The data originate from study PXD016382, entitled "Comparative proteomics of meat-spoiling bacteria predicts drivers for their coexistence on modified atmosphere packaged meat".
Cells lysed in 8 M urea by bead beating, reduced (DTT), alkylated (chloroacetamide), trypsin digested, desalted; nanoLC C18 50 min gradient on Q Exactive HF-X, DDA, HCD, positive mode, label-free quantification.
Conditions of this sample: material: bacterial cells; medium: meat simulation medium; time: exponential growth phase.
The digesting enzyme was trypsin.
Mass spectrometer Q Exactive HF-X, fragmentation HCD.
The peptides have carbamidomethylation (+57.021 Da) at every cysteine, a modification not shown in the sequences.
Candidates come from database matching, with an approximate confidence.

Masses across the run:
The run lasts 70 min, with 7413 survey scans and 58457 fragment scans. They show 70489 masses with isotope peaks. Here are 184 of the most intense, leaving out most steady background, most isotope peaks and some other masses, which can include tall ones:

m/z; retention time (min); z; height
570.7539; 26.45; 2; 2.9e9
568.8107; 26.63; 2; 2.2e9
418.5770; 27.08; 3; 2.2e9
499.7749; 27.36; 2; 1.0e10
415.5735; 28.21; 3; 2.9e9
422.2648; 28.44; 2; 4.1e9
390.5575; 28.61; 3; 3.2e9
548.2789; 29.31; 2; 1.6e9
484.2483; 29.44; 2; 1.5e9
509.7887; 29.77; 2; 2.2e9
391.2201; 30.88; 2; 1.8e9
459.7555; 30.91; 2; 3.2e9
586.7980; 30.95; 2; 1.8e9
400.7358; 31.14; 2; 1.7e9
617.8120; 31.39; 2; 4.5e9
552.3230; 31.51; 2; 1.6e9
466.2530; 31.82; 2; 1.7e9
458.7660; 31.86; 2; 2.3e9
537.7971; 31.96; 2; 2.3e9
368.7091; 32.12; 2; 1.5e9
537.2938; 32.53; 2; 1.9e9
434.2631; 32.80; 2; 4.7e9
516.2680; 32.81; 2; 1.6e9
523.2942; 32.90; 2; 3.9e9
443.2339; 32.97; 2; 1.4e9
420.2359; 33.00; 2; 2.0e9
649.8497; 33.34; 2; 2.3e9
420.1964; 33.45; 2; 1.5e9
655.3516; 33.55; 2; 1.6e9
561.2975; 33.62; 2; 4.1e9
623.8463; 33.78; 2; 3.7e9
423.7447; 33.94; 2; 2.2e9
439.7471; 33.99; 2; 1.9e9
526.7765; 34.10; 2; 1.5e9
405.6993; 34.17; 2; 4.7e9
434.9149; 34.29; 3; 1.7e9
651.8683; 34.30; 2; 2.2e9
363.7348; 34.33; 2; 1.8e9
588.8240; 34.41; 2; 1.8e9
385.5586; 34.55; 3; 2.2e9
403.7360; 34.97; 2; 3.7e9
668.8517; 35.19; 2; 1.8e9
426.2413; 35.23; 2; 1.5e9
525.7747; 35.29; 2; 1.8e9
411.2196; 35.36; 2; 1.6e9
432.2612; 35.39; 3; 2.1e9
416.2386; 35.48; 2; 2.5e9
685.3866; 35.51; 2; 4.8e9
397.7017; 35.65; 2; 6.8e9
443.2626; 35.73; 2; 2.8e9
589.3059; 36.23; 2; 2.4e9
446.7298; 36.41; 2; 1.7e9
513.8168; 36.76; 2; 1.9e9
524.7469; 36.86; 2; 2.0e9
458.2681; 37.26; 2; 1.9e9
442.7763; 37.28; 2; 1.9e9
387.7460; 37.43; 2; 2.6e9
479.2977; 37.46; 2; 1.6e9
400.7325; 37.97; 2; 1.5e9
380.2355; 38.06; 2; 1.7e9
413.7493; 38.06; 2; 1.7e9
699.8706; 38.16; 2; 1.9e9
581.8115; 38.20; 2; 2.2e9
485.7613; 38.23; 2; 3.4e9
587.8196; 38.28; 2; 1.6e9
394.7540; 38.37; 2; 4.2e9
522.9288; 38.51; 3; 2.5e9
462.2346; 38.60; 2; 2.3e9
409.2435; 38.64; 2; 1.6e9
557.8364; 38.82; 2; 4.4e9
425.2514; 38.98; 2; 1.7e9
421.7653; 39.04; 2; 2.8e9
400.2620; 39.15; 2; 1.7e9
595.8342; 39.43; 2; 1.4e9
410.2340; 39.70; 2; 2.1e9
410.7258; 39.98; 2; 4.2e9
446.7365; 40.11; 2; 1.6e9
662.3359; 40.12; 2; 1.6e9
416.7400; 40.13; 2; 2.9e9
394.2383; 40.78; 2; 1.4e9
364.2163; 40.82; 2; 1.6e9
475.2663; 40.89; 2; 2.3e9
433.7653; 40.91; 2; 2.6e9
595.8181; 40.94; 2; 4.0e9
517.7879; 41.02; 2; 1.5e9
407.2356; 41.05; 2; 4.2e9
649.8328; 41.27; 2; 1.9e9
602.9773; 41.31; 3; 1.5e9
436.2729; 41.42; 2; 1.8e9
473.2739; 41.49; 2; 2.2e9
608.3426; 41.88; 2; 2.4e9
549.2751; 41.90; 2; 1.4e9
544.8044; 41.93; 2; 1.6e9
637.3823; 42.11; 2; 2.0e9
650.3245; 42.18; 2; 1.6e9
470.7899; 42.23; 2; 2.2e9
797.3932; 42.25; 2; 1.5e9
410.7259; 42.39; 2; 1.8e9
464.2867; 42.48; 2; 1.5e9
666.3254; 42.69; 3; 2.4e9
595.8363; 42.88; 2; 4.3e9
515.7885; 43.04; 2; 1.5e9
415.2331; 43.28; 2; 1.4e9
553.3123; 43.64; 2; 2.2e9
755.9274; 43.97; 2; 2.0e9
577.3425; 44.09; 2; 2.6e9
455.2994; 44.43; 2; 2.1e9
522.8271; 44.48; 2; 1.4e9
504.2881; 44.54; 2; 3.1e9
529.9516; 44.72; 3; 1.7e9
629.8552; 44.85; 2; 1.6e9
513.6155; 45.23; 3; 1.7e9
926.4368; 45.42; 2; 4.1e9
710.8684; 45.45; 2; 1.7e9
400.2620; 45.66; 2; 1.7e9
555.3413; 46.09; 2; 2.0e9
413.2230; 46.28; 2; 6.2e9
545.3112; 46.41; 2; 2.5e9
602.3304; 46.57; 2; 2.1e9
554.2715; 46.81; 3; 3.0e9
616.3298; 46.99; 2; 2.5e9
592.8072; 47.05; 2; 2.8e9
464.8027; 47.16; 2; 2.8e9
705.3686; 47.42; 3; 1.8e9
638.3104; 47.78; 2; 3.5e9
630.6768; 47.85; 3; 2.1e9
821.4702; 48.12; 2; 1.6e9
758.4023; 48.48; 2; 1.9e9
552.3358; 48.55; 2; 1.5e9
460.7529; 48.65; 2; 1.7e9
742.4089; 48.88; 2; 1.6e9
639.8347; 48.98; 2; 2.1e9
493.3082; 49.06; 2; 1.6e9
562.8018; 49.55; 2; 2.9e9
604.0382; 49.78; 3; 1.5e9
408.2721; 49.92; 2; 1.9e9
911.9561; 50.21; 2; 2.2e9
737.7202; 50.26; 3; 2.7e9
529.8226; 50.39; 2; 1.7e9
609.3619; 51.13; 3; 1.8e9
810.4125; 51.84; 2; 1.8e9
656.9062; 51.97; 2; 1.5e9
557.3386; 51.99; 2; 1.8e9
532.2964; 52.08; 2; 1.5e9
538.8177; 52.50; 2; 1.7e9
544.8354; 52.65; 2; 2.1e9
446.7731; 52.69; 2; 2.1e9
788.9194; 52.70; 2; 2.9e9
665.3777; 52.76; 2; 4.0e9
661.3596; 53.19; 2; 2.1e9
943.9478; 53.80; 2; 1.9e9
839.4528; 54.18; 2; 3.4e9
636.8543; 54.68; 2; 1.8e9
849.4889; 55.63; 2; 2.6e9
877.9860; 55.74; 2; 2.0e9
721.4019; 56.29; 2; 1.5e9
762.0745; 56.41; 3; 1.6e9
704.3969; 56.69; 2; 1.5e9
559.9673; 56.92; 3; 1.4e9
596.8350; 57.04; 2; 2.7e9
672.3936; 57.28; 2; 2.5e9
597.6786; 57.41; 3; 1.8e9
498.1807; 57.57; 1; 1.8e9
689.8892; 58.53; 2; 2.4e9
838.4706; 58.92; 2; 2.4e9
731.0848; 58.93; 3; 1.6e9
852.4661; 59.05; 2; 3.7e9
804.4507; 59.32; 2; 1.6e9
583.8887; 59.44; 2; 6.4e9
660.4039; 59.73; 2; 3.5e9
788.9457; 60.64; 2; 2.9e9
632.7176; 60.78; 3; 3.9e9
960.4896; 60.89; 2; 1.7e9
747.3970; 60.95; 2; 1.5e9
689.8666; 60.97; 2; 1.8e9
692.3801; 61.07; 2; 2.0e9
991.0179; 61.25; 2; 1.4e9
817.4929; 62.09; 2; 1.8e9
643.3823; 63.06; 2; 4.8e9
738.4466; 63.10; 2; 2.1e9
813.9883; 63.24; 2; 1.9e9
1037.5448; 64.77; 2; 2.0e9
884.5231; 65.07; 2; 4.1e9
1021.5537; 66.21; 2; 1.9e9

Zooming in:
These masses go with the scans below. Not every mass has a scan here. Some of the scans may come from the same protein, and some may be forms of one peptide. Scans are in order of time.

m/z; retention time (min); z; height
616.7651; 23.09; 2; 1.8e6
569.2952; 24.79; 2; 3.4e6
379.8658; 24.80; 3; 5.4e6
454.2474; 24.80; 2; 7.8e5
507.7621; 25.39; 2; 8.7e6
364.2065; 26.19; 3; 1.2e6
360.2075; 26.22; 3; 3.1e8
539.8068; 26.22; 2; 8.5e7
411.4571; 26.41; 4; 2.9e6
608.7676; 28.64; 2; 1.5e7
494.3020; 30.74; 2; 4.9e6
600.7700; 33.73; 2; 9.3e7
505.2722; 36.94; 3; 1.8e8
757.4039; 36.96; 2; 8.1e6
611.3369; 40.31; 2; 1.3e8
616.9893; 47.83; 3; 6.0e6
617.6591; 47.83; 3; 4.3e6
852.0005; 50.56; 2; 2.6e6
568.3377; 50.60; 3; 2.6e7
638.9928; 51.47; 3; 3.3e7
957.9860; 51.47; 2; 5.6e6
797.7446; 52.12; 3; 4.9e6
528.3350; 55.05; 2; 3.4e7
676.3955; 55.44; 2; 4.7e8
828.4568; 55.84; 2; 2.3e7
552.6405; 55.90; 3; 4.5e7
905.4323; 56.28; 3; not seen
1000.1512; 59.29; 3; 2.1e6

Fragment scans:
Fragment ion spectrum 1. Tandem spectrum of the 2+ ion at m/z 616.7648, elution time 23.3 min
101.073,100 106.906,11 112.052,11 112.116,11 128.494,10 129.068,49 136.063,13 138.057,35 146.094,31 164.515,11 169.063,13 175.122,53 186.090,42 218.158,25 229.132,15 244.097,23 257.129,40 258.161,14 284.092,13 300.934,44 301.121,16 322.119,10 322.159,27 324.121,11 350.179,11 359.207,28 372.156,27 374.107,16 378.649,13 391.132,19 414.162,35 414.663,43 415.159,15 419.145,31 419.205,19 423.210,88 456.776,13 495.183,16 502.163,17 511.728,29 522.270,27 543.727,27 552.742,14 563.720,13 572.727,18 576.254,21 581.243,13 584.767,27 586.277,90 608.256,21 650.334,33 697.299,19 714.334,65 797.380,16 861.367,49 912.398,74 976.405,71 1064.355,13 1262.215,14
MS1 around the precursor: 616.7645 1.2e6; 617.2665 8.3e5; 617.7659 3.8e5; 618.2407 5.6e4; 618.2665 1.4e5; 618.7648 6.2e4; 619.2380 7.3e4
Ions assigned: y1+ +R at 175.12 | y2+ +M[Oxidation] at 322.16 | y3+ +T at 423.21 | y4+ +Y at 586.28 | y5+ +Q at 714.33 | y6+ +M[Oxidation] at 861.37 | y7+ +D at 976.41 | y8++ +Q at 552.74 | y9++ +G at 581.24 | b2+ +AG at 129.07 | b3+ +Q at 257.13 | b4+ +D at 372.16 | y2-CH4SO+ at 258.16 | y3-CH4SO+ at 359.21 | y5-CH4SO+ at 650.33 | y5-NH3+ at 697.30 | y7-CH4SO+ at 912.40 | y8-H2O++ at 543.73 | y9-NH3++ at 572.73 | b5-NH3+ at 502.16 | a2+ at 101.07 | a3+ at 229.13 | parent-CH4SO++ at 584.77 | parent-NH3++ at 608.26 | int. GQ at 186.09 | int. QD at 244.10 | int. GQD at 301.12 | int. QDM[Oxidation] at 391.13
Peptide: AGQDM[Oxidation]QYTM[Oxidation]R
Confidence in the match: 0.99
Source protein: Chaperone protein DnaJ (dnaJ, A0A1D2LEQ7)

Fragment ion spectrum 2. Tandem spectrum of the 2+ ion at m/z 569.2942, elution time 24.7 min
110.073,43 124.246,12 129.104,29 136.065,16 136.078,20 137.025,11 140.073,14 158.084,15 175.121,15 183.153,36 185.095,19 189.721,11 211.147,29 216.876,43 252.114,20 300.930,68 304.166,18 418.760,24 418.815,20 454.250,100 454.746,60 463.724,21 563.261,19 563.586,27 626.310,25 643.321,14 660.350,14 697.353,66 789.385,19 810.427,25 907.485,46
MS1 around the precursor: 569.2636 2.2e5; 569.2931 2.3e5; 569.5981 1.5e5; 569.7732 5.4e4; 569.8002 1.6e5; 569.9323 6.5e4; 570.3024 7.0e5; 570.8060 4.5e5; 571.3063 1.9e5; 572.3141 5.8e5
Ions assigned: y1+ +R at 175.12 | y6+ at 697.35 | y7+ +L at 810.43 | y8+ +P at 907.49 | y8++ at 454.25 | b6+ at 626.31 | imm(H) at 110.07
Peptide: ETPLANEHAR
Confidence in the match: 0.90
Source protein: a variant or close relative of Peptide ABC transporter substrate-binding protein (oppA, A0A1D2KMJ9)

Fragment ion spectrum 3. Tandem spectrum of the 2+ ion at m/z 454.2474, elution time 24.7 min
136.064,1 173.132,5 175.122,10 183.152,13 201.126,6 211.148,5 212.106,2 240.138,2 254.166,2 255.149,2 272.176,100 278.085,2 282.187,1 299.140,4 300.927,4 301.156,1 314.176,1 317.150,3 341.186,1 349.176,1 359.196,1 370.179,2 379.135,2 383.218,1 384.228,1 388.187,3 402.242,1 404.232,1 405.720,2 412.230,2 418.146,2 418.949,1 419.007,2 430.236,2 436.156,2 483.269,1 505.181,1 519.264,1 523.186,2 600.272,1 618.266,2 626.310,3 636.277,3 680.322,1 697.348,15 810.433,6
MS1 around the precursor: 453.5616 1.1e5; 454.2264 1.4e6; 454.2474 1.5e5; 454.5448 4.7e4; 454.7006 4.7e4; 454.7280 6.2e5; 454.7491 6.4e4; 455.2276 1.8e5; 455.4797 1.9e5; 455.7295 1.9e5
Compared with scan 2, this peptide measures about 230.09 Da lighter. The two peak together, so the shorter may have broken off the longer in the ion source. Recurring here: that scan's y1+, y6+ and y7+.
Ions assigned: y1+ +R at 175.12 | y3+ +HA at 383.22 | y5+ +NE at 626.31 | y6+ +A at 697.35 | y6++ at 349.18 | y7+ +L at 810.43 | y7++ at 405.72 | b2+ +PL at 211.15 | b3+ +A at 282.19 | y6-NH3+ at 680.32 | a2+ at 183.15
Peptide: PLANEHAR
Confidence in the match: 0.99
Source protein: a variant or close relative of Peptide ABC transporter substrate-binding protein (oppA, A0A1D2KMJ9)

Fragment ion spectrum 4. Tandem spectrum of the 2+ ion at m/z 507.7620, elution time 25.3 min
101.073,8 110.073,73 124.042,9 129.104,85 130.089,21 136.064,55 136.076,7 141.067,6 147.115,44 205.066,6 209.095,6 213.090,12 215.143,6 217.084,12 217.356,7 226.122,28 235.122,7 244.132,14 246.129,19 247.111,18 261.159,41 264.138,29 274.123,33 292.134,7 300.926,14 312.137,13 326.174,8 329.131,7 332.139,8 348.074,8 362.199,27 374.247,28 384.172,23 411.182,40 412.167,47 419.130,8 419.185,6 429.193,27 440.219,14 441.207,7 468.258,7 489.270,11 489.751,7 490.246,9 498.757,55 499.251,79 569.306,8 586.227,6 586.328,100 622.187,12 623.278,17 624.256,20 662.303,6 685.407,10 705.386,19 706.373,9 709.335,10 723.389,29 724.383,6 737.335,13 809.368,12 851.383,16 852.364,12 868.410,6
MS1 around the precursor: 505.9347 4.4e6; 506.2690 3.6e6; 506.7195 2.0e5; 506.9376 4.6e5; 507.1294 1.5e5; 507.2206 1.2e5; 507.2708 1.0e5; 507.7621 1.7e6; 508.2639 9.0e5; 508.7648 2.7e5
Ions assigned: y1+ +K at 147.12 | y2+ +N at 261.16 | y3+ +I at 374.25 | y4+ +D at 489.27 | y5+ +P at 586.33 | y6+ +H at 723.39 | y6++ at 362.20 | b2+ +QY at 292.13 | b3+ +H at 429.19 | b7+ at 868.41 | y1-H2O+ at 129.10 | y1-NH3+ at 130.09 | y2-NH3+ at 244.13 | y5-NH3+ at 569.31 | y6-H2O+ at 705.39 | b2-H2O+ at 274.12 | b3-H2O+ at 411.18 | b3-NH3+ at 412.17 | b5-NH3+ at 624.26 | b5-H2O++ at 312.14 | b6-NH3+ at 737.34 | b7-NH3+ at 851.38 | a1+ at 101.07 | a2+ at 264.14 | parent-H2O++ at 498.76 | parent-NH3++ at 499.25 | int. PD at 213.09 | int. HP at 235.12 | int. PDI at 326.17 | int. PDIN at 440.22 | imm(H) at 110.07 | imm(Y) at 136.08
Peptide: QYHPDINK
Confidence in the match: 0.99
Source protein: Chaperone protein DnaJ (dnaJ, A0A1D2LEQ7)

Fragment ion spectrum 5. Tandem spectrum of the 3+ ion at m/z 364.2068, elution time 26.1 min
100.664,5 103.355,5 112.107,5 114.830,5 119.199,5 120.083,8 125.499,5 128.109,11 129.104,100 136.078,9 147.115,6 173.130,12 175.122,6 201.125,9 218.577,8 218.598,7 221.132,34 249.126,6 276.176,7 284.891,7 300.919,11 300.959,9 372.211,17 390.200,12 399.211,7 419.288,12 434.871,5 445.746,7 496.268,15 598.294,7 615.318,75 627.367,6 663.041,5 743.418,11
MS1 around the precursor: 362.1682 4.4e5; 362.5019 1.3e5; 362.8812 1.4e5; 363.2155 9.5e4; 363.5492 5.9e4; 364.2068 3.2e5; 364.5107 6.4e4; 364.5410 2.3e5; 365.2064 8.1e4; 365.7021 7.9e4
Ions assigned: y1+ +K at 147.12 | y3+ +NE at 390.20 | y5+ +PQ at 615.32 | y6+ +K at 743.42 | y6++ at 372.21 | y7++ +F at 445.75 | y8++ +T at 496.27 | b2+ +VT at 201.13 | y1-H2O+ at 129.10 | y5-NH3+ at 598.29 | a2+ at 173.13 | int. TF-CO at 221.13 | int. TF at 249.13 | int. FK at 276.18 | imm(F) at 120.08
Peptide: VTFKPQNEK
Confidence in the match: 0.99
Source protein: Peptide ABC transporter substrate-binding protein (oppA, A0A1D2KMJ9)

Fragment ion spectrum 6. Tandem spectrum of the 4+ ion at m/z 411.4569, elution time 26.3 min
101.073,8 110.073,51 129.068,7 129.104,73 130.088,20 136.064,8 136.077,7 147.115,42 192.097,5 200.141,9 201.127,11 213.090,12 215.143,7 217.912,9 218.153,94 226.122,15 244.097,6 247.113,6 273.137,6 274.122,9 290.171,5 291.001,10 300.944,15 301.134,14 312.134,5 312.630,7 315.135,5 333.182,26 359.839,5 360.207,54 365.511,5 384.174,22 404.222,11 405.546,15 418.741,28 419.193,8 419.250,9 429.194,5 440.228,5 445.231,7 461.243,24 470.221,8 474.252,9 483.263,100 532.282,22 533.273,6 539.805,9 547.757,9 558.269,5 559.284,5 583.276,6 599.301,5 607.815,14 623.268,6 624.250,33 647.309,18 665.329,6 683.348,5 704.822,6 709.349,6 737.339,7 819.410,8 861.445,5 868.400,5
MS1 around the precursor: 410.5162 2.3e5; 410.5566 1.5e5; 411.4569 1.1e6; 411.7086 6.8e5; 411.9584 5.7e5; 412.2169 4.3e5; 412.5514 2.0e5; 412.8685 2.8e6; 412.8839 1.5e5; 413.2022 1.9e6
Ions assigned: y1+ +K at 147.12 | y2+ +A at 218.15 | y3+ +D at 333.18 | y4+ +A at 404.22 | y5+ +G at 461.24 | y6+ +A at 532.28 | y7+ +D at 647.31 | y9++ +NK at 445.23 | y11++ +DI at 559.28 | y12++ +P at 607.82 | y12+++ at 405.55 | b3+ +QYH at 429.19 | y1-H2O+ at 129.10 | y1-NH3+ at 130.09 | y2-H2O+ at 200.14 | y2-NH3+ at 201.13 | y12-NH3++ at 599.30 | b2-H2O+ at 274.12 | b5-H2O+ at 623.27 | b5-NH3+ at 624.25 | b5-H2O++ at 312.13 | b5-NH3++ at 312.63 | b6-NH3+ at 737.34 | b9-NH3++ at 547.76 | b10-NH3++ at 583.28 | b13-NH3++ at 704.82 | a1+ at 101.07 | int. AG at 129.07 | int. PD at 213.09 | int. DAG at 244.10 | int. YH-CO at 273.14 | int. YH at 301.13 | int. DAGA at 315.14 | int. PDINKD at 683.35 | imm(H) at 110.07 | imm(Y) at 136.08
Peptide: QYHPDINKDAGADAK
Confidence in the match: 0.99
Source protein: Chaperone protein DnaJ (dnaJ, A0A1D2LEQ7)

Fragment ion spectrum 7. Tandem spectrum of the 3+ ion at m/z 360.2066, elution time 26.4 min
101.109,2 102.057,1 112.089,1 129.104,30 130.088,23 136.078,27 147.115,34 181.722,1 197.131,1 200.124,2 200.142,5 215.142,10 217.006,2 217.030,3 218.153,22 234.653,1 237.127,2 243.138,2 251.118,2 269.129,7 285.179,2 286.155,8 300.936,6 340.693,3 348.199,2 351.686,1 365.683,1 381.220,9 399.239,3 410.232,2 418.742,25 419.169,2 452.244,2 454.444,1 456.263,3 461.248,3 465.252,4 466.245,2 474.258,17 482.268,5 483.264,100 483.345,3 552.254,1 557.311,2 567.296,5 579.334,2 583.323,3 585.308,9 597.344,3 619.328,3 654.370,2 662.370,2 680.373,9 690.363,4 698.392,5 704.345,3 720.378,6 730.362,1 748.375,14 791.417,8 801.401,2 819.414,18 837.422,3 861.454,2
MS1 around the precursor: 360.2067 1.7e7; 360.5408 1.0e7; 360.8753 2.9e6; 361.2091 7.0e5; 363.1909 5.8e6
Ions assigned: y1+ +K at 147.12 | y2+ +A at 218.15 | y3+ +Y at 381.22 | y4+ +T at 482.27 | y5+ +T at 583.32 | y6+ +P at 680.37 | y7++ +R at 418.74 | y8++ +E at 483.26 | b2+ +LE at 243.14 | b3+ +R at 399.24 | b3++ at 200.12 | b5+ +PT at 597.34 | b6+ +T at 698.39 | b7+ +Y at 861.45 | y1-H2O+ at 129.10 | y1-NH3+ at 130.09 | y2-H2O+ at 200.14 | y7-NH3++ at 410.23 | y8-H2O++ at 474.26 | b5-H2O+ at 579.33 | b6-H2O++ at 340.69 | a2+ at 215.14 | int. ER at 286.16 | int. RPTT at 456.26 | imm(K) at 101.11 | imm(E) at 102.06 | imm(R-NH3) at 112.09 | imm(Y) at 136.08
Peptide: LERPTTYAK
Confidence in the match: 0.99
Source protein: Peptide ABC transporter substrate-binding protein (oppA, A0A1D2KMJ9)

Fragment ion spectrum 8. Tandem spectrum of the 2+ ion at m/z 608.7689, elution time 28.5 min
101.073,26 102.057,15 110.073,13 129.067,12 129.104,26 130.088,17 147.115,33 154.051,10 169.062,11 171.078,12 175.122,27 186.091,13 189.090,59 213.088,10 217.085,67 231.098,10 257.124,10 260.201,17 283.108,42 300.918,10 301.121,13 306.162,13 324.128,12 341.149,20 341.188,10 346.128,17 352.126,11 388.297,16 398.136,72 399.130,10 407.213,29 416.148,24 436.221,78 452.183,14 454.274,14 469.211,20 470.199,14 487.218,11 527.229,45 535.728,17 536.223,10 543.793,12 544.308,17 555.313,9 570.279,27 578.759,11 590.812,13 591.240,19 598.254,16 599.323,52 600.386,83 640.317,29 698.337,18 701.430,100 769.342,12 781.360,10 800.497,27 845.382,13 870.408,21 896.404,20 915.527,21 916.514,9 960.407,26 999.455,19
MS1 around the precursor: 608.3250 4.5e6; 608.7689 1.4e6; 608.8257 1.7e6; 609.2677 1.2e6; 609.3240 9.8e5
Against scan 1, this peptide measures about 15.99 Da lighter. The peaks in common include that scan's b2+, b3+ and y1+. Moved by the same mass: scan 1's y2+ to 306.16, y3+ to 407.21, y4+ to 570.28, y5+ to 698.34, y6+ to 845.38.
Ions assigned: y1+ +R at 175.12 | y2+ +M at 306.16 | y3+ +T at 407.21 | y4+ +Y at 570.28 | y5+ +Q at 698.34 | y6+ +M[Oxidation] at 845.38 | y7+ +D at 960.41 | b2+ +AG at 129.07 | b3+ +Q at 257.12 | y7-CH4SO+ at 896.40 | y8-H2O++ at 535.73 | y8-NH3++ at 536.22 | a2+ at 101.07
Peptide: AGQDM[Oxidation]QYTMR
Confidence in the match: 0.99
Source protein: Chaperone protein DnaJ (dnaJ, A0A1D2LEQ7)
Probable co-eluting peptide: EGNDVTPDKLK, charge 2, m/z 608.33; its peaks: y1+ at 147.12 | y2+ at 260.20 | y3+ at 388.30 | b4+ at 416.15 | y6+ at 701.43 | y7+ at 800.50 | y8+ at 915.53

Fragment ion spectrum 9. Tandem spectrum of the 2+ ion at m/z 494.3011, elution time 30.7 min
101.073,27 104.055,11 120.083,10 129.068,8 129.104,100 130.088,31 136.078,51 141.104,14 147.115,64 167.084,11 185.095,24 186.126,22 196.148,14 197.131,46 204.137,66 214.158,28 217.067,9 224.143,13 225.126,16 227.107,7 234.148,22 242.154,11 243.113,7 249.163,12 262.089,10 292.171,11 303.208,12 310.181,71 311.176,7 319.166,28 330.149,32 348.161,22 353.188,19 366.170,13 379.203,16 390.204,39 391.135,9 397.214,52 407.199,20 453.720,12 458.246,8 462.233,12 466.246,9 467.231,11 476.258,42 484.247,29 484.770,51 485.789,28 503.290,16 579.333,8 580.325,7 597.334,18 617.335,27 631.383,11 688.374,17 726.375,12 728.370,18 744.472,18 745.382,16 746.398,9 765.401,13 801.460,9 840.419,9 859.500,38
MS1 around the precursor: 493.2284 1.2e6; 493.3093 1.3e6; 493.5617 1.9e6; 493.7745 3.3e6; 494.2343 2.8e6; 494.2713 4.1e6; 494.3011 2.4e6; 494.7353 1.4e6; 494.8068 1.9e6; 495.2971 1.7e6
Ions assigned: y1+ +K at 147.12 | y3+ +GV at 303.21 | y6+ +NTL at 631.38 | y7+ +I at 744.47 | y8+ +D at 859.50 | y1-H2O+ at 129.10 | y1-NH3+ at 130.09 | b2-NH3+ at 227.11 | parent-NH3++ at 485.79
Peptide: KDINTLGVK
Confidence in the match: 0.90
Source protein: Peptide ABC transporter substrate-binding protein (oppA, A0A1D2KMJ9)
Probable co-eluting peptide: M[Oxidation]NELSYSK, charge 2, m/z 494.23; its peaks: y2+ at 234.15 | b2+ at 262.09 | b3+ at 391.14 | y3+ at 397.21 | y4+ at 484.25 | y5+ at 597.33 | y6+ at 726.38 | y7+ at 840.42

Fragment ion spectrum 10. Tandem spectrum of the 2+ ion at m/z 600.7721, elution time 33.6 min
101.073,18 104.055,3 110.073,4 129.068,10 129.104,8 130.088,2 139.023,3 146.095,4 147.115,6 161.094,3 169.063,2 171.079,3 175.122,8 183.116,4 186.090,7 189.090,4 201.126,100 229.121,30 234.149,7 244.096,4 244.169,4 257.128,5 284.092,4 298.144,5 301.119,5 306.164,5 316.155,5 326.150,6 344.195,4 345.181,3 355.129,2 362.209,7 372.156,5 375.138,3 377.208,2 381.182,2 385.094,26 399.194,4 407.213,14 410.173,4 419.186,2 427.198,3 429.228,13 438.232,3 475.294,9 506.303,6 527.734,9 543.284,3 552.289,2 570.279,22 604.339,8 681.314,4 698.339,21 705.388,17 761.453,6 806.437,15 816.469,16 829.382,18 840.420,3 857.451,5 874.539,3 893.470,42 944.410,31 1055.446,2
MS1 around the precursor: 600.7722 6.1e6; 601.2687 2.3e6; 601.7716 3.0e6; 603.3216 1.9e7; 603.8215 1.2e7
Compared with scan 8, the neutral mass is about 15.99 Da lighter. Recurring here: that scan's b2+, b3+, y1+, y2+, y3+, y4+ and y5+. Moved by the same mass: scan 8's y6+ to 829.38, y7+ to 944.41.
Ions assigned: y1+ +R at 175.12 | y2+ +M at 306.16 | y3+ +T at 407.21 | y4+ +Y at 570.28 | y5+ +Q at 698.34 | y6+ +M at 829.38 | y7+ +D at 944.41 | b2+ +AG at 129.07 | b3+ +Q at 257.13 | b4+ +D at 372.16 | y5-NH3+ at 681.31 | y8-NH3+ at 1055.45 | y8-H2O++ at 527.73 | b4-NH3+ at 355.13 | a2+ at 101.07 | int. GQD at 301.12 | int. QDM at 375.14 | imm(M) at 104.06
Peptide: AGQDMQYTMR
Confidence in the match: 0.99
Source protein: Chaperone protein DnaJ (dnaJ, A0A1D2LEQ7)
Probable co-eluting peptide: TSHISVVVTEK, charge 2, m/z 600.34; its peaks: y1+ at 147.12 | b2+ at 189.09 | b3+ at 326.15 | y3+ at 377.21 | y7+ at 761.45 | y8+ at 874.54

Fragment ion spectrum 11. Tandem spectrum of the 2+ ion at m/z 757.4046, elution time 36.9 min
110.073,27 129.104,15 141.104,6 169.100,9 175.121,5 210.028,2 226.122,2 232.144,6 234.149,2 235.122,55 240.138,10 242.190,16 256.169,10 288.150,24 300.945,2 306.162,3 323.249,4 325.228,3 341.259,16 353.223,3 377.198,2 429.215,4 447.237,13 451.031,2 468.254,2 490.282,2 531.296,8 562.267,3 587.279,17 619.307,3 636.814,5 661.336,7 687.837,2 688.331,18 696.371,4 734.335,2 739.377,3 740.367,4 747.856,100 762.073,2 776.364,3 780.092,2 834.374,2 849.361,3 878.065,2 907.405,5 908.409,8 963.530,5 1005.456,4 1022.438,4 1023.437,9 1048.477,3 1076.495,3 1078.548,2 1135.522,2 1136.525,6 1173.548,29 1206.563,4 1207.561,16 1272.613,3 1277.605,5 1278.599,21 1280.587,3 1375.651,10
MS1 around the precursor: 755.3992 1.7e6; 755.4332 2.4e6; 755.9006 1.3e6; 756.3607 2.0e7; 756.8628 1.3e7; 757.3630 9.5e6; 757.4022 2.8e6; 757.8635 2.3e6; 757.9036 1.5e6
Ions assigned: y1+ +R at 175.12 | y2+ +M at 306.16 | y5+ +GQQ at 619.31 | y6+ +D at 734.34 | y7+ +D at 849.36 | y9+ +GV at 1005.46 | y10+ +A at 1076.50 | y11+ +P at 1173.55 | y11++ at 587.28 | y12+ +V at 1272.61 | y12++ at 636.81 | b2+ +LK at 242.19 | b3+ +V at 341.26 | b3-H2O+ at 323.25 | b10-NH3++ at 468.25 | b13-H2O++ at 661.34 | int. PAG at 226.12 | int. KVP at 325.23
Peptide: LKVPAGVDDGQQMR
Confidence in the match: 0.99
Source protein: Chaperone protein DnaJ (dnaJ, A0A1D2LEQ7)

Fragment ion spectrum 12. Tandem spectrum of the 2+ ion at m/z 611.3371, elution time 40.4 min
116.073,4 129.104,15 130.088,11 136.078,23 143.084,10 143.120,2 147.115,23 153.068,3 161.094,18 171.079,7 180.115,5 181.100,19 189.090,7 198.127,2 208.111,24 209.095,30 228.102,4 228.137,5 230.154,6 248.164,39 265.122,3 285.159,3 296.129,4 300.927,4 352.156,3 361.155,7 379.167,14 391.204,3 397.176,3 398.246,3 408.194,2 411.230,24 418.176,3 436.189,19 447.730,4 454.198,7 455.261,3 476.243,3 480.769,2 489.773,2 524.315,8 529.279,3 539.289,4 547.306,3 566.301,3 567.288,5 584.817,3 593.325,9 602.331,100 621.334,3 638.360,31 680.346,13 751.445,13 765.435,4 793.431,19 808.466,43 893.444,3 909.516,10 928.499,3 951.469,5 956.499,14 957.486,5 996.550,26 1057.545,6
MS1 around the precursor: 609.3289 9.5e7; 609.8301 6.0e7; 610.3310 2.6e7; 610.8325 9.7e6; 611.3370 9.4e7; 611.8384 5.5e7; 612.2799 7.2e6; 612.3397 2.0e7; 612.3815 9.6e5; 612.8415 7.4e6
Ions assigned: y1+ +K at 147.12 | y2+ +T at 248.16 | y3+ +Y at 411.23 | y4+ +L at 524.32 | y5+ +N at 638.36 | y6+ +I at 751.45 | y7+ +G at 808.47 | y8+ +T at 909.52 | y8++ at 455.26 | y9+ +S at 996.55 | y10++ +P at 547.31 | y1-H2O+ at 129.10 | y1-NH3+ at 130.09 | y2-H2O+ at 230.15 | y5-NH3+ at 621.33 | y9-H2O++ at 489.77 | b2-H2O+ at 208.11 | b2-NH3+ at 209.10 | b3-NH3+ at 296.13 | b4-NH3+ at 397.18 | b5-NH3+ at 454.20 | b6-H2O+ at 566.30 | b6-NH3+ at 567.29 | b7-H2O+ at 680.35 | b8-H2O+ at 793.43 | b9-H2O+ at 956.50 | b9-NH3+ at 957.49 | b10-H2O+ at 1057.55 | a2+ at 198.13 | a3+ at 285.16 | parent-H2O++ at 602.33 | int. ST-CO at 161.09 | int. ST-H2O at 171.08 | int. ST at 189.09 | int. IN at 228.14 | int. YT at 265.12 | int. NLY at 391.20 | int. GINL at 398.25 | imm(Y) at 136.08
Peptide: QPSTGINLYTK
Confidence in the match: 0.99
Source protein: Peptide ABC transporter substrate-binding protein (oppA, A0A1D2KMJ9)

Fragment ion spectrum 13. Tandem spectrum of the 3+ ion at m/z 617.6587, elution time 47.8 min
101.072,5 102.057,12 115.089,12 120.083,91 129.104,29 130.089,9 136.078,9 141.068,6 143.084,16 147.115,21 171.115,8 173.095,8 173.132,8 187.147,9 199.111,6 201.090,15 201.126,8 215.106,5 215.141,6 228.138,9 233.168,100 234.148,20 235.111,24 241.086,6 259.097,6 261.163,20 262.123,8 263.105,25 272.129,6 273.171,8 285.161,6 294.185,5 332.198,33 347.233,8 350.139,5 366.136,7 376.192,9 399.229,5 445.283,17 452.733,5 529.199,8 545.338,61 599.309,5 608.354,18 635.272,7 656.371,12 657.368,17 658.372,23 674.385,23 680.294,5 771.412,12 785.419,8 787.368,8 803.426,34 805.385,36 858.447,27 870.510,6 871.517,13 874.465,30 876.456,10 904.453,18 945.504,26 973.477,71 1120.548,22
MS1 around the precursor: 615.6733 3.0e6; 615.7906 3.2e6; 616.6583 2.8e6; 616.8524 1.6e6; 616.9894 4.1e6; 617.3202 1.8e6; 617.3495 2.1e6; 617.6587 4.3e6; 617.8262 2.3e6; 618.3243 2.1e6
Ions assigned: y1+ +K at 147.12 | y2+ +S at 234.15 | y3+ +I at 347.23 | y5+ +PT at 545.34 | y5++ at 273.17 | y6+ +E at 674.39 | y7+ +E at 803.43 | y8+ +A at 874.47 | y9+ +A at 945.50 | b5+ at 635.27 | b7+ +LG at 805.39 | b8+ +V at 904.45 | b8++ at 452.73 | y1-H2O+ at 129.10 | y1-NH3+ at 130.09 | y6-H2O+ at 656.37 | y7-H2O+ at 785.42 | y16-H2O++ at 858.45 | b7-H2O+ at 787.37 | a8+ at 876.46 | int. AA-CO at 115.09 | int. AA at 143.08 | int. LG at 171.12 | int. AE-CO at 173.10 | int. IS-CO at 173.13 | int. TI-CO at 187.15 | int. PT at 199.11 | int. AE at 201.09 | int. IS at 201.13 | int. TI at 215.14 | int. GVA at 228.14 | int. EE-H2O at 241.09 | int. EE at 259.10 | int. AAE at 272.13 | int. ELGV at 399.23 | imm(E) at 102.06 | imm(F) at 120.08 | y6-H2O+ 13C at 657.37 | y6-H2O+ 13C2 at 658.37
Peptide: DDKFELGVAAEEPTISK as its M+2 isotope
Confidence in the match: 0.99
Source protein: a variant or close relative of Peptide ABC transporter substrate-binding protein (oppA, A0A1D2KMJ9)

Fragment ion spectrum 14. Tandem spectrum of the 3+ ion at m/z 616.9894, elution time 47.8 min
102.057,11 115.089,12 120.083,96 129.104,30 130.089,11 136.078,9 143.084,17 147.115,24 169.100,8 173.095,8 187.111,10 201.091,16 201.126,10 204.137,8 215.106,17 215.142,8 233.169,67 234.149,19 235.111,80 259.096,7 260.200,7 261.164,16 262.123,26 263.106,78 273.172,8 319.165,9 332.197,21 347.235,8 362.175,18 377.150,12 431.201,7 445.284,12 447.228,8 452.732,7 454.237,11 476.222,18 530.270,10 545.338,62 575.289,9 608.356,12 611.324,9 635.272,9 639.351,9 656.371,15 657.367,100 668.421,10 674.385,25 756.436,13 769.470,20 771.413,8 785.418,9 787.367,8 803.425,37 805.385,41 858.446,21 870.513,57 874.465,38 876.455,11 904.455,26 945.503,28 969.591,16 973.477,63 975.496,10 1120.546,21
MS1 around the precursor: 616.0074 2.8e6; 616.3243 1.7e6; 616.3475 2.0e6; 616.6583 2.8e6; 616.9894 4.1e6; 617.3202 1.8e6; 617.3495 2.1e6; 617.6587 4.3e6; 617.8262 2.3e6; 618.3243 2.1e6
Ions assigned: y1+ +K at 147.12 | y2+ +S at 234.15 | y3+ +I at 347.24 | y5+ +PT at 545.34 | y5++ at 273.17 | y6+ +E at 674.39 | y7+ +E at 803.43 | y8+ +A at 874.47 | y9+ +A at 945.50 | b5+ at 635.27 | b7+ +LG at 805.39 | b8+ +V at 904.46 | b8++ at 452.73 | b9+ +A at 975.50 | y1-H2O+ at 129.10 | y1-NH3+ at 130.09 | y6-H2O+ at 656.37 | y7-H2O+ at 785.42 | b7-H2O+ at 787.37 | a8+ at 876.46 | imm(E) at 102.06 | imm(F) at 120.08
Peptide: DDKFELGVAAEEPTISK
Confidence in the match: 0.99
Source protein: a variant or close relative of Peptide ABC transporter substrate-binding protein (oppA, A0A1D2KMJ9)
Probable co-eluting peptide: VDFNVPLQDGK, charge 2, m/z 616.33; its peaks: y2+ at 204.14 | b2+ at 215.11 | y3+ at 319.17 | b3+ at 362.18 | y4+ at 447.23 | b4+ at 476.22 | b5+ at 575.29 | y6+ at 657.37 | y7+ at 756.44

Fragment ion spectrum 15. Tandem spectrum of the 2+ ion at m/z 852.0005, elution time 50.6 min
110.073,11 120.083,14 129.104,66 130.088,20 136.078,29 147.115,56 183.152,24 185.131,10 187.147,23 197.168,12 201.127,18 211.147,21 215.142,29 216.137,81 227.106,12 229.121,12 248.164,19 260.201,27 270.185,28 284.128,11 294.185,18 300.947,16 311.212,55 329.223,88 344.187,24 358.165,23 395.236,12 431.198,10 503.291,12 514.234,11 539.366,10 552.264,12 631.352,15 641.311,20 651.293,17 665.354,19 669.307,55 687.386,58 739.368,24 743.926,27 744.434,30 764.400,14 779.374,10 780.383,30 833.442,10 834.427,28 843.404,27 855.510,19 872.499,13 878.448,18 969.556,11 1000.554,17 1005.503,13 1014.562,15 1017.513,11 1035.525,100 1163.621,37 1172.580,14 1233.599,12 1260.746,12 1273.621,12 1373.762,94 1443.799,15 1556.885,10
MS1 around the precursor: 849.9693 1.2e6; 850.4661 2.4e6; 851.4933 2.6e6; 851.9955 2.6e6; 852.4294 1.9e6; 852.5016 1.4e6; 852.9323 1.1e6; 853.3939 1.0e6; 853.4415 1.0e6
Ions assigned: y1+ +K at 147.12 | y2+ +I at 260.20 | y4+ +NE at 503.29 | y5+ +Q at 631.35 | y6+ +I at 744.43 | y7+ +Q at 872.50 | y8+ +Q at 1000.55 | y9+ +Y at 1163.62 | y11+ +PI at 1373.76 | y11++ at 687.39 | y12++ +L at 743.93 | b2+ +SK at 216.14 | b3+ +L at 329.22 | b5+ +PI at 539.37 | y1-H2O+ at 129.10 | y1-NH3+ at 130.09 | b3-H2O+ at 311.21 | int. LP-CO at 183.15 | int. LP at 211.15 | imm(Y) at 136.08
Peptide: SKLPIYQQIQNEIK as its M+1 isotope
Confidence in the match: 0.90
Source protein: GntR family transcriptional regulator (BTBSAS_10168, A0A1D2KX73)

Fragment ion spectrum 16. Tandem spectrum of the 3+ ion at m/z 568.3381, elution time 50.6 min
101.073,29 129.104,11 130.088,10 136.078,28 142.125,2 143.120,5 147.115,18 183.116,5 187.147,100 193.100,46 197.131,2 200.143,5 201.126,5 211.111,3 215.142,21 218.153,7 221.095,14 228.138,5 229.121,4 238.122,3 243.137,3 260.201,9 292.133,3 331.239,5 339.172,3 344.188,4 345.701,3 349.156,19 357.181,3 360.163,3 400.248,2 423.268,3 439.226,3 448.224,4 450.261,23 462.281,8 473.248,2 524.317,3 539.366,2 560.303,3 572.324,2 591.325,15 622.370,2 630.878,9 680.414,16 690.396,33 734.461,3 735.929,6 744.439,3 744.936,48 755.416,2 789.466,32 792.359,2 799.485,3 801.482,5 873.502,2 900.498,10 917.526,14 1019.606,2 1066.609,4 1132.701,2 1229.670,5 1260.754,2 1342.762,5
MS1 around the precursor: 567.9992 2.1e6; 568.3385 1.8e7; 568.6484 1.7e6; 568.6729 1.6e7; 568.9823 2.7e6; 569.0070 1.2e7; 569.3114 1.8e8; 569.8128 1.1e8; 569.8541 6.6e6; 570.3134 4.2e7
Ions assigned: y1+ +K at 147.12 | y2+ +I at 260.20 | y3+ +Y at 423.27 | y4+ +T at 524.32 | y6+ +PI at 734.46 | y8+ +ER at 1019.61 | y9+ +L at 1132.70 | y10+ +Q at 1260.75 | y10++ at 630.88 | y11++ +V at 680.41 | y12++ +E at 744.94 | y13++ +L at 801.48 | b2+ +TL at 215.14 | b3+ +E at 344.19 | b9+ at 1066.61 | y1-H2O+ at 129.10 | y1-NH3+ at 130.09 | y10-NH3++ at 622.37 | y12-H2O++ at 735.93 | b2-H2O+ at 197.13 | a2+ at 187.15 | int. VQ-CO at 200.14 | int. EV-CO at 201.13 | int. EV-H2O at 211.11 | int. VQ at 228.14 | int. EV at 229.12 | int. LE at 243.14 | int. EVQ-H2O at 339.17 | int. EVQ at 357.18 | imm(Q) at 101.07 | imm(Y) at 136.08
Peptide: TLEVQLERPITYIK
Confidence in the match: 0.99
Source protein: a variant or close relative of Peptide ABC transporter substrate-binding protein (oppA, A0A1D2KMJ9)
Probable co-eluting peptide: GYQVVEMIAK, charge 2, m/z 569.31; its peaks: y2+ at 218.15 | b2+ at 221.10 | y3+ at 331.24 | b3+ at 349.16 | b4+ at 448.22 | y4+ at 462.28 | y5+ at 591.33 | y6+ at 690.40 | y7+ at 789.47 | y8+ at 917.53

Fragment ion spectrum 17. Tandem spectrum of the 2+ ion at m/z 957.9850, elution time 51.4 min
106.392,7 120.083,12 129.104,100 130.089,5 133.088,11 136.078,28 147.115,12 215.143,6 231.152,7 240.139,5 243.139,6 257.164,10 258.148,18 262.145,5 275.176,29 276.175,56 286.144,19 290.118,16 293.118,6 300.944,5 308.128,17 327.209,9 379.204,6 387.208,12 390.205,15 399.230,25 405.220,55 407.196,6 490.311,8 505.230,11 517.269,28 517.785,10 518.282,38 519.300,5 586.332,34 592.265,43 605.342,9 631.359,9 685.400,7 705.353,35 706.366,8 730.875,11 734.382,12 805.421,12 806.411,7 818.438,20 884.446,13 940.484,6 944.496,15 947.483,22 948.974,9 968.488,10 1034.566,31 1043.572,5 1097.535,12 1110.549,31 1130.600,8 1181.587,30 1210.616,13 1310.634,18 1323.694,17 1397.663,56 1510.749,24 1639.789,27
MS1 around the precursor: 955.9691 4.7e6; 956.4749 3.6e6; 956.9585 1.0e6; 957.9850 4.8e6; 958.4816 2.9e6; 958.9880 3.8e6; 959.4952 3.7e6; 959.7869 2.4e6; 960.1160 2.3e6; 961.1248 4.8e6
Ions assigned: y1+ +K at 147.12 | y2+ +Q at 275.18 | y3+ +D at 390.21 | y4+ +D at 505.23 | y5+ +S at 592.27 | y6+ +L at 705.35 | y7+ +I at 818.44 | y8+ +E at 947.48 | y9+ +Y at 1110.55 | y10+ +A at 1181.59 | y11+ +E at 1310.63 | y12+ +S at 1397.66 | y13+ +I at 1510.75 | y14+ +E at 1639.79 | y15++ +K at 884.45 | b2+ +FK at 276.18 | b3+ +E at 405.22 | b5+ +IS at 605.34 | b6+ +E at 734.38 | b7+ +A at 805.42 | b8+ +Y at 968.49 | b9+ +E at 1097.54 | b10+ +I at 1210.62 | b11+ +L at 1323.69 | y1-H2O+ at 129.10 | y1-NH3+ at 130.09 | y2-H2O+ at 257.16 | y2-NH3+ at 258.15 | b3-H2O+ at 387.21 | parent-H2O++ at 948.97 | int. EI-CO at 215.14 | int. EI at 243.14 | int. YE at 293.12 | imm(F) at 120.08 | imm(Y) at 136.08
Peptide: FKEISEAYEILSDDQK
Confidence in the match: 0.99
Source protein: Chaperone protein DnaJ (dnaJ, A0A1D2LEQ7)

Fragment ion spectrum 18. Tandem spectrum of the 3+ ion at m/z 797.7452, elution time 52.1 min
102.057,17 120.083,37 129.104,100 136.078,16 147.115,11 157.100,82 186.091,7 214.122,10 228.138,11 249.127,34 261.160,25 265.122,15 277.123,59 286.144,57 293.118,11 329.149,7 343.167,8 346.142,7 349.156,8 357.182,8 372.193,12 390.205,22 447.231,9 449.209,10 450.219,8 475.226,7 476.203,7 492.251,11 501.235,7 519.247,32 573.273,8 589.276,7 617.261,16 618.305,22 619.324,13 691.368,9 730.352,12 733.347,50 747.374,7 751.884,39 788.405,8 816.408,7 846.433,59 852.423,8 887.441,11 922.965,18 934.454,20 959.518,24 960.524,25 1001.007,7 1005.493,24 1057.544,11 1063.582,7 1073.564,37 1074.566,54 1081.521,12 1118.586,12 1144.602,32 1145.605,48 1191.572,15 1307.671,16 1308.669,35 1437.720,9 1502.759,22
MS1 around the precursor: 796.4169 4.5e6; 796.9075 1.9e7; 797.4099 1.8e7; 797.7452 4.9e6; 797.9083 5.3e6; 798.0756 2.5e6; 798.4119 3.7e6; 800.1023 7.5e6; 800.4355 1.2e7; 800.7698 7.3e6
Ions assigned: y1+ +K at 147.12 | y10+ at 1191.57 | y13+ +PTI at 1502.76 | y13++ at 751.88 | y14++ +E at 816.41 | y16++ +AA at 887.44 | y17++ +A at 922.97 | y19++ +GV at 1001.01 | y20++ +L at 1057.54 | b2+ +FE at 277.12 | b3+ +L at 390.21 | b4+ +G at 447.23 | y1-H2O+ at 129.10 | b3-H2O+ at 372.19 | a2+ at 249.13 | int. AAA at 214.12 | int. GVA at 228.14 | int. AAAE at 343.17 | imm(E) at 102.06 | imm(F) at 120.08 | imm(Y) at 136.08
Peptide: FELGVAAAEPTISSDDKTYTFK as its M+1 isotope
Confidence in the match: 0.90
Source protein: Peptide ABC transporter substrate-binding protein (oppA, A0A1D2KMJ9)

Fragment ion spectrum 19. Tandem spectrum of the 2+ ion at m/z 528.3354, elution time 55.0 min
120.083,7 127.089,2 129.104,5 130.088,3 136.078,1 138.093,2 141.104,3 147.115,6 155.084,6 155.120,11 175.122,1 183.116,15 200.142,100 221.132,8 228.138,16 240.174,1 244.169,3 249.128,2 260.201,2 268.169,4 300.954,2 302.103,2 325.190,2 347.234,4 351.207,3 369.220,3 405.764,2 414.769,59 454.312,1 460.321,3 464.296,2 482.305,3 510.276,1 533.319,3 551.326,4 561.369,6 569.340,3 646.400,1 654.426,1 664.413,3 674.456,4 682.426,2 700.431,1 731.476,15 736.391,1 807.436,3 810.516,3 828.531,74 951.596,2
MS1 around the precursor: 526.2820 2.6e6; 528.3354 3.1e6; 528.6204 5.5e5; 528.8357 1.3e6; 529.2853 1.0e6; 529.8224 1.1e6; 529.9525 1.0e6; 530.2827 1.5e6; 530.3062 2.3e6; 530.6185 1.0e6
Ions assigned: y1+ +K at 147.12 | y2+ +L at 260.20 | y3+ +S at 347.23 | y4+ +L at 460.32 | y5+ +T at 561.37 | y6+ +L at 674.46 | y7+ +G at 731.48 | y8+ +P at 828.53 | y8++ at 414.77 | b2+ +NL at 228.14 | b3+ +P at 325.19 | y1-H2O+ at 129.10 | y1-NH3+ at 130.09 | y8-H2O+ at 810.52 | y8-H2O++ at 405.76 | a2+ at 200.14 | int. PG-CO at 127.09 | int. PG at 155.08 | int. LPG at 268.17 | int. PGLT at 369.22 | int. PGLTL at 482.31 | int. PGLTLS at 569.34
Peptide: NLPGLTLSLK
Confidence in the match: 0.99
Source protein: a variant or close relative of Peptide ABC transporter substrate-binding protein (oppA, A0A1D2KMJ9)

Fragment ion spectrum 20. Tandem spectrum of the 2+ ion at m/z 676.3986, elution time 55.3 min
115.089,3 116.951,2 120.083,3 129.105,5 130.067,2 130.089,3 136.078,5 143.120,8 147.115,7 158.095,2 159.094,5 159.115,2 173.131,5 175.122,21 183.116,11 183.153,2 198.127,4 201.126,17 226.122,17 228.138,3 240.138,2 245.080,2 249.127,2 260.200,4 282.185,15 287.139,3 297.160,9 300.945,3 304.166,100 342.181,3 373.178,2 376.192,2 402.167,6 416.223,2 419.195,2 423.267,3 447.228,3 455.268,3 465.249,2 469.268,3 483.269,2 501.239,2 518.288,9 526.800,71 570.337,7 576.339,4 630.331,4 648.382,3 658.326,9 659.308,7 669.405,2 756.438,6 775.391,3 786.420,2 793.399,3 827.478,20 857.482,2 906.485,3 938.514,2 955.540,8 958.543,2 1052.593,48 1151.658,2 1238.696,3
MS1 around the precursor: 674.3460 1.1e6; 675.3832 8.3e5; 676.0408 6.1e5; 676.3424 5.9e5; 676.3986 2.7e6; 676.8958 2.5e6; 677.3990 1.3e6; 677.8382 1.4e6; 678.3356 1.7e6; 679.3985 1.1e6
Ions assigned: y1+ +K at 147.12 | y2+ +L at 260.20 | y3+ +Y at 423.27 | y4+ +F at 570.34 | y5+ +V at 669.41 | y6+ +S at 756.44 | y7+ +A at 827.48 | y8+ +Q at 955.54 | y9+ +P at 1052.59 | y9++ at 526.80 | y10+ +V at 1151.66 | y10++ at 576.34 | y11+ +S at 1238.70 | b2+ +IS at 201.13 | y1-H2O+ at 129.11 | y1-NH3+ at 130.09 | y8-NH3+ at 938.51 | y8-H2O++ at 469.27 | y9-NH3++ at 518.29 | b2-H2O+ at 183.12 | b3-H2O+ at 282.19 | a2+ at 173.13 | int. PQ-CO at 198.13 | int. PQ at 226.12 | int. QAS at 287.14 | int. PQA at 297.16 | int. PQASVF at 630.33 | imm(F) at 120.08 | imm(Y) at 136.08
Peptide: ISVPQASVFYLK
Confidence in the match: 0.99
Source protein: Peptide ABC transporter substrate-binding protein (oppA, A0A1D2KMJ9)

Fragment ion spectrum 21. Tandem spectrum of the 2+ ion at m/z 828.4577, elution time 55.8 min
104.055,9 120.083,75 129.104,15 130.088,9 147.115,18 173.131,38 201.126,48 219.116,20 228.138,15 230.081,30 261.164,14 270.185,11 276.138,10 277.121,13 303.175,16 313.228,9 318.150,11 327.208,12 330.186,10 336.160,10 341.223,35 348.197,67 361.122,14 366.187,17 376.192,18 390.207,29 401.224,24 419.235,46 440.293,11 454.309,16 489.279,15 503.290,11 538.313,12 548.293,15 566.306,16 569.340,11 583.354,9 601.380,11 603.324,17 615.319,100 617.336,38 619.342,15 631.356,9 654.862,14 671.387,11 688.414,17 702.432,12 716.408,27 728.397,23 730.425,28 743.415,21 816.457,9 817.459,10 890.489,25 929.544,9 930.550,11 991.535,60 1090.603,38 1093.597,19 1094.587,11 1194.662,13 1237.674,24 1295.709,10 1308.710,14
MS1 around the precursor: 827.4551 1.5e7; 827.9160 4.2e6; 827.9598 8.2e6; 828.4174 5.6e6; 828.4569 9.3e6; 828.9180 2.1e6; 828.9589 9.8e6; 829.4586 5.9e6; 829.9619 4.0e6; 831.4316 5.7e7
Compared with scan 5, this peptide measures about 565.30 Da heavier. Recurring here: that scan's y1+, y3+, y5+ and y6+. Moved by the same mass, divided by the ion's charge: scan 5's y6++ to 654.86 (y11++ here), y7++ to 728.40 (y12++ here).
Ions assigned: y1+ +K at 147.12 | y3+ +NE at 390.21 | y5+ +PQ at 615.32 | y6+ +K at 743.42 | y7+ +F at 890.49 | y8+ +T at 991.54 | y9+ +V at 1090.60 | y10+ +F at 1237.67 | y10++ at 619.34 | y11+ +A at 1308.71 | y11++ at 654.86 | y12++ +F at 728.40 | b2+ +SL at 201.13 | b3+ +F at 348.20 | b4+ +A at 419.24 | b5+ +F at 566.31 | y1-H2O+ at 129.10 | y1-NH3+ at 130.09 | b3-H2O+ at 330.19 | b4-H2O+ at 401.22 | b5-H2O+ at 548.29 | a2+ at 173.13 | a5+ at 538.31 | int. FA at 219.12 | int. LF at 261.16 | int. FAF at 366.19 | imm(F) at 120.08
Peptide: SLFAFVTFKPQNEK
Confidence in the match: 0.99
Source protein: Peptide ABC transporter substrate-binding protein (oppA, A0A1D2KMJ9)

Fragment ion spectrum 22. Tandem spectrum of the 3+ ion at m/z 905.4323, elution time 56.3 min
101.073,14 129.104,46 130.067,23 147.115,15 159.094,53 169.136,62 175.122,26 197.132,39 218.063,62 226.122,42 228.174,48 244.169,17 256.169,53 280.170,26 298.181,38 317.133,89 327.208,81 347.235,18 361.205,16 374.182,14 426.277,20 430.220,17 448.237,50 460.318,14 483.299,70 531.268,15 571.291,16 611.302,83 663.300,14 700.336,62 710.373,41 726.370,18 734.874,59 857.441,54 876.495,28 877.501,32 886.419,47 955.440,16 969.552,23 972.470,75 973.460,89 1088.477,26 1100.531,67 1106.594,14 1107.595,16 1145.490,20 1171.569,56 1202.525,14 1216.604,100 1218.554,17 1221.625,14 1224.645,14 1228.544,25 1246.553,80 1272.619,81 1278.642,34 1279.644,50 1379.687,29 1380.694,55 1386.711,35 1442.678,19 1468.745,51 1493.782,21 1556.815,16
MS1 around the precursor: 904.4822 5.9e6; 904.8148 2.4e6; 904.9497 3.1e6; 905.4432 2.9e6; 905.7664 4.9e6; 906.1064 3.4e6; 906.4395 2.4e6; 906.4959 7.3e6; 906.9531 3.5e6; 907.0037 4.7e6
Ions assigned: y1+ +R at 175.12 | y2+ +W at 361.21 | y3+ +S at 448.24 | y4+ +Y at 611.30 | y5+ +V at 710.37 | y6+ +F at 857.44 | y7+ +D at 972.47 | y8+ +Q at 1100.53 | y9+ +A at 1171.57 | y10+ +T at 1272.62 | y12+ +PV at 1468.75 | y12++ at 734.87 | b5+ at 571.29 | b6+ +E at 700.34 | b7+ +W at 886.42 | b8+ +S at 973.46 | b9+ +N[Deamidated] at 1088.48 | b11+ +GT at 1246.55 | b13+ +PV at 1442.68 | b8-H2O+ at 955.44 | b11-H2O+ at 1228.54 | b12-H2O++ at 663.30 | a11+ at 1218.55 | int. PV-CO at 169.14 | int. PV at 197.13 | int. TPV-H2O at 280.17 | int. TPV at 298.18 | imm(Q) at 101.07 | imm(W) at 159.09
Peptide: IRDDAEWSN[Deamidated]GTPVTAQDFVYSWR
Confidence in the match: 0.98
Source protein: Peptide ABC transporter substrate-binding protein (oppA, A0A1D2KMJ9)

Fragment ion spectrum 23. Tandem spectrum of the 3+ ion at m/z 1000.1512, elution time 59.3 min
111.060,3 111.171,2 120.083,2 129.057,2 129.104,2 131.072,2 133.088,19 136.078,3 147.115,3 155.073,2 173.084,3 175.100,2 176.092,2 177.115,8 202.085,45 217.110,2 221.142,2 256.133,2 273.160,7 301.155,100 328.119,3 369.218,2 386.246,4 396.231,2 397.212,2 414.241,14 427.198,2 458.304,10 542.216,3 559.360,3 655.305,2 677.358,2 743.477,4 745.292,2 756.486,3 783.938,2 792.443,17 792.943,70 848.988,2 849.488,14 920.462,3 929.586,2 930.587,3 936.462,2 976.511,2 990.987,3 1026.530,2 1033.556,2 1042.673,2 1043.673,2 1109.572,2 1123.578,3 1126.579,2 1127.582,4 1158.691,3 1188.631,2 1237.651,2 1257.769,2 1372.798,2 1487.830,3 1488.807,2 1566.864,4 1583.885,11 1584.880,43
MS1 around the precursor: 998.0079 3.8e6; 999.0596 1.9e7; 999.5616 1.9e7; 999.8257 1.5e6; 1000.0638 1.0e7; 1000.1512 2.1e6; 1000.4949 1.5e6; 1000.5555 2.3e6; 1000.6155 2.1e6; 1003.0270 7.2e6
Ions assigned: none
Peptide: no confident match

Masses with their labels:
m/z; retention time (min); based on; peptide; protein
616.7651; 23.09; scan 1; AGQDM[Oxidation]QYTM[Oxidation]R; dnaJ
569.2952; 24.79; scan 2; ETPLANEHAR; a variant or close relative of oppA
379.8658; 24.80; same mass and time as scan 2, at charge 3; ETPLANEHAR; a variant or close relative of oppA
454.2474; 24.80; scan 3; PLANEHAR; a variant or close relative of oppA
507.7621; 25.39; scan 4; QYHPDINK; dnaJ
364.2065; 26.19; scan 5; VTFKPQNEK; oppA
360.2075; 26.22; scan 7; LERPTTYAK; oppA
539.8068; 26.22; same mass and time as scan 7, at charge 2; LERPTTYAK; oppA
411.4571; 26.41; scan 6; QYHPDINKDAGADAK; dnaJ
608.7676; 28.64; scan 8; AGQDM[Oxidation]QYTMR; dnaJ
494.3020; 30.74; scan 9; KDINTLGVK; oppA
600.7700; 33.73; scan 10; AGQDMQYTMR; dnaJ
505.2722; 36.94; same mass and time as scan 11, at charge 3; LKVPAGVDDGQQMR; dnaJ
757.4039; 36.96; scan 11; LKVPAGVDDGQQMR; dnaJ
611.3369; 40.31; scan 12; QPSTGINLYTK; oppA
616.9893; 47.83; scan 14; DDKFELGVAAEEPTISK; a variant or close relative of oppA
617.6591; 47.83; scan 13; DDKFELGVAAEEPTISK as its M+2 isotope; a variant or close relative of oppA
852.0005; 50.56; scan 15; SKLPIYQQIQNEIK as its M+1 isotope; GntR family transcriptional regulator (A0A1D2KX73)
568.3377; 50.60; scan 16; TLEVQLERPITYIK; a variant or close relative of oppA
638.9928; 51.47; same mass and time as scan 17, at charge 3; FKEISEAYEILSDDQK; dnaJ
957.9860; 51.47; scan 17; FKEISEAYEILSDDQK; dnaJ
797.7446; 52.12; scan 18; FELGVAAAEPTISSDDKTYTFK as its M+1 isotope; oppA
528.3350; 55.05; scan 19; NLPGLTLSLK; a variant or close relative of oppA
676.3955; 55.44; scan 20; ISVPQASVFYLK; oppA
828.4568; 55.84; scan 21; SLFAFVTFKPQNEK; oppA
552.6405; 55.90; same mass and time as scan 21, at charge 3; SLFAFVTFKPQNEK; oppA
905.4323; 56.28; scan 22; IRDDAEWSN[Deamidated]GTPVTAQDFVYSWR; oppA
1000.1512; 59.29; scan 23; unlabelled; -

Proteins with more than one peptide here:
- Scans 1, 4, 6, 8, 10, 11 and 17: 5 peptides of Chaperone protein DnaJ (dnaJ, A0A1D2LEQ7). These scans cover residues 31-61, 115-124 and 161-174 of its 315 residues.
- Scans 2, 3, 5, 7, 9, 12, 13, 14, 16, 18, 19, 20, 21 and 22: 13 peptides of Peptide ABC transporter substrate-binding protein (oppA, A0A1D2KMJ9) or of its close relatives.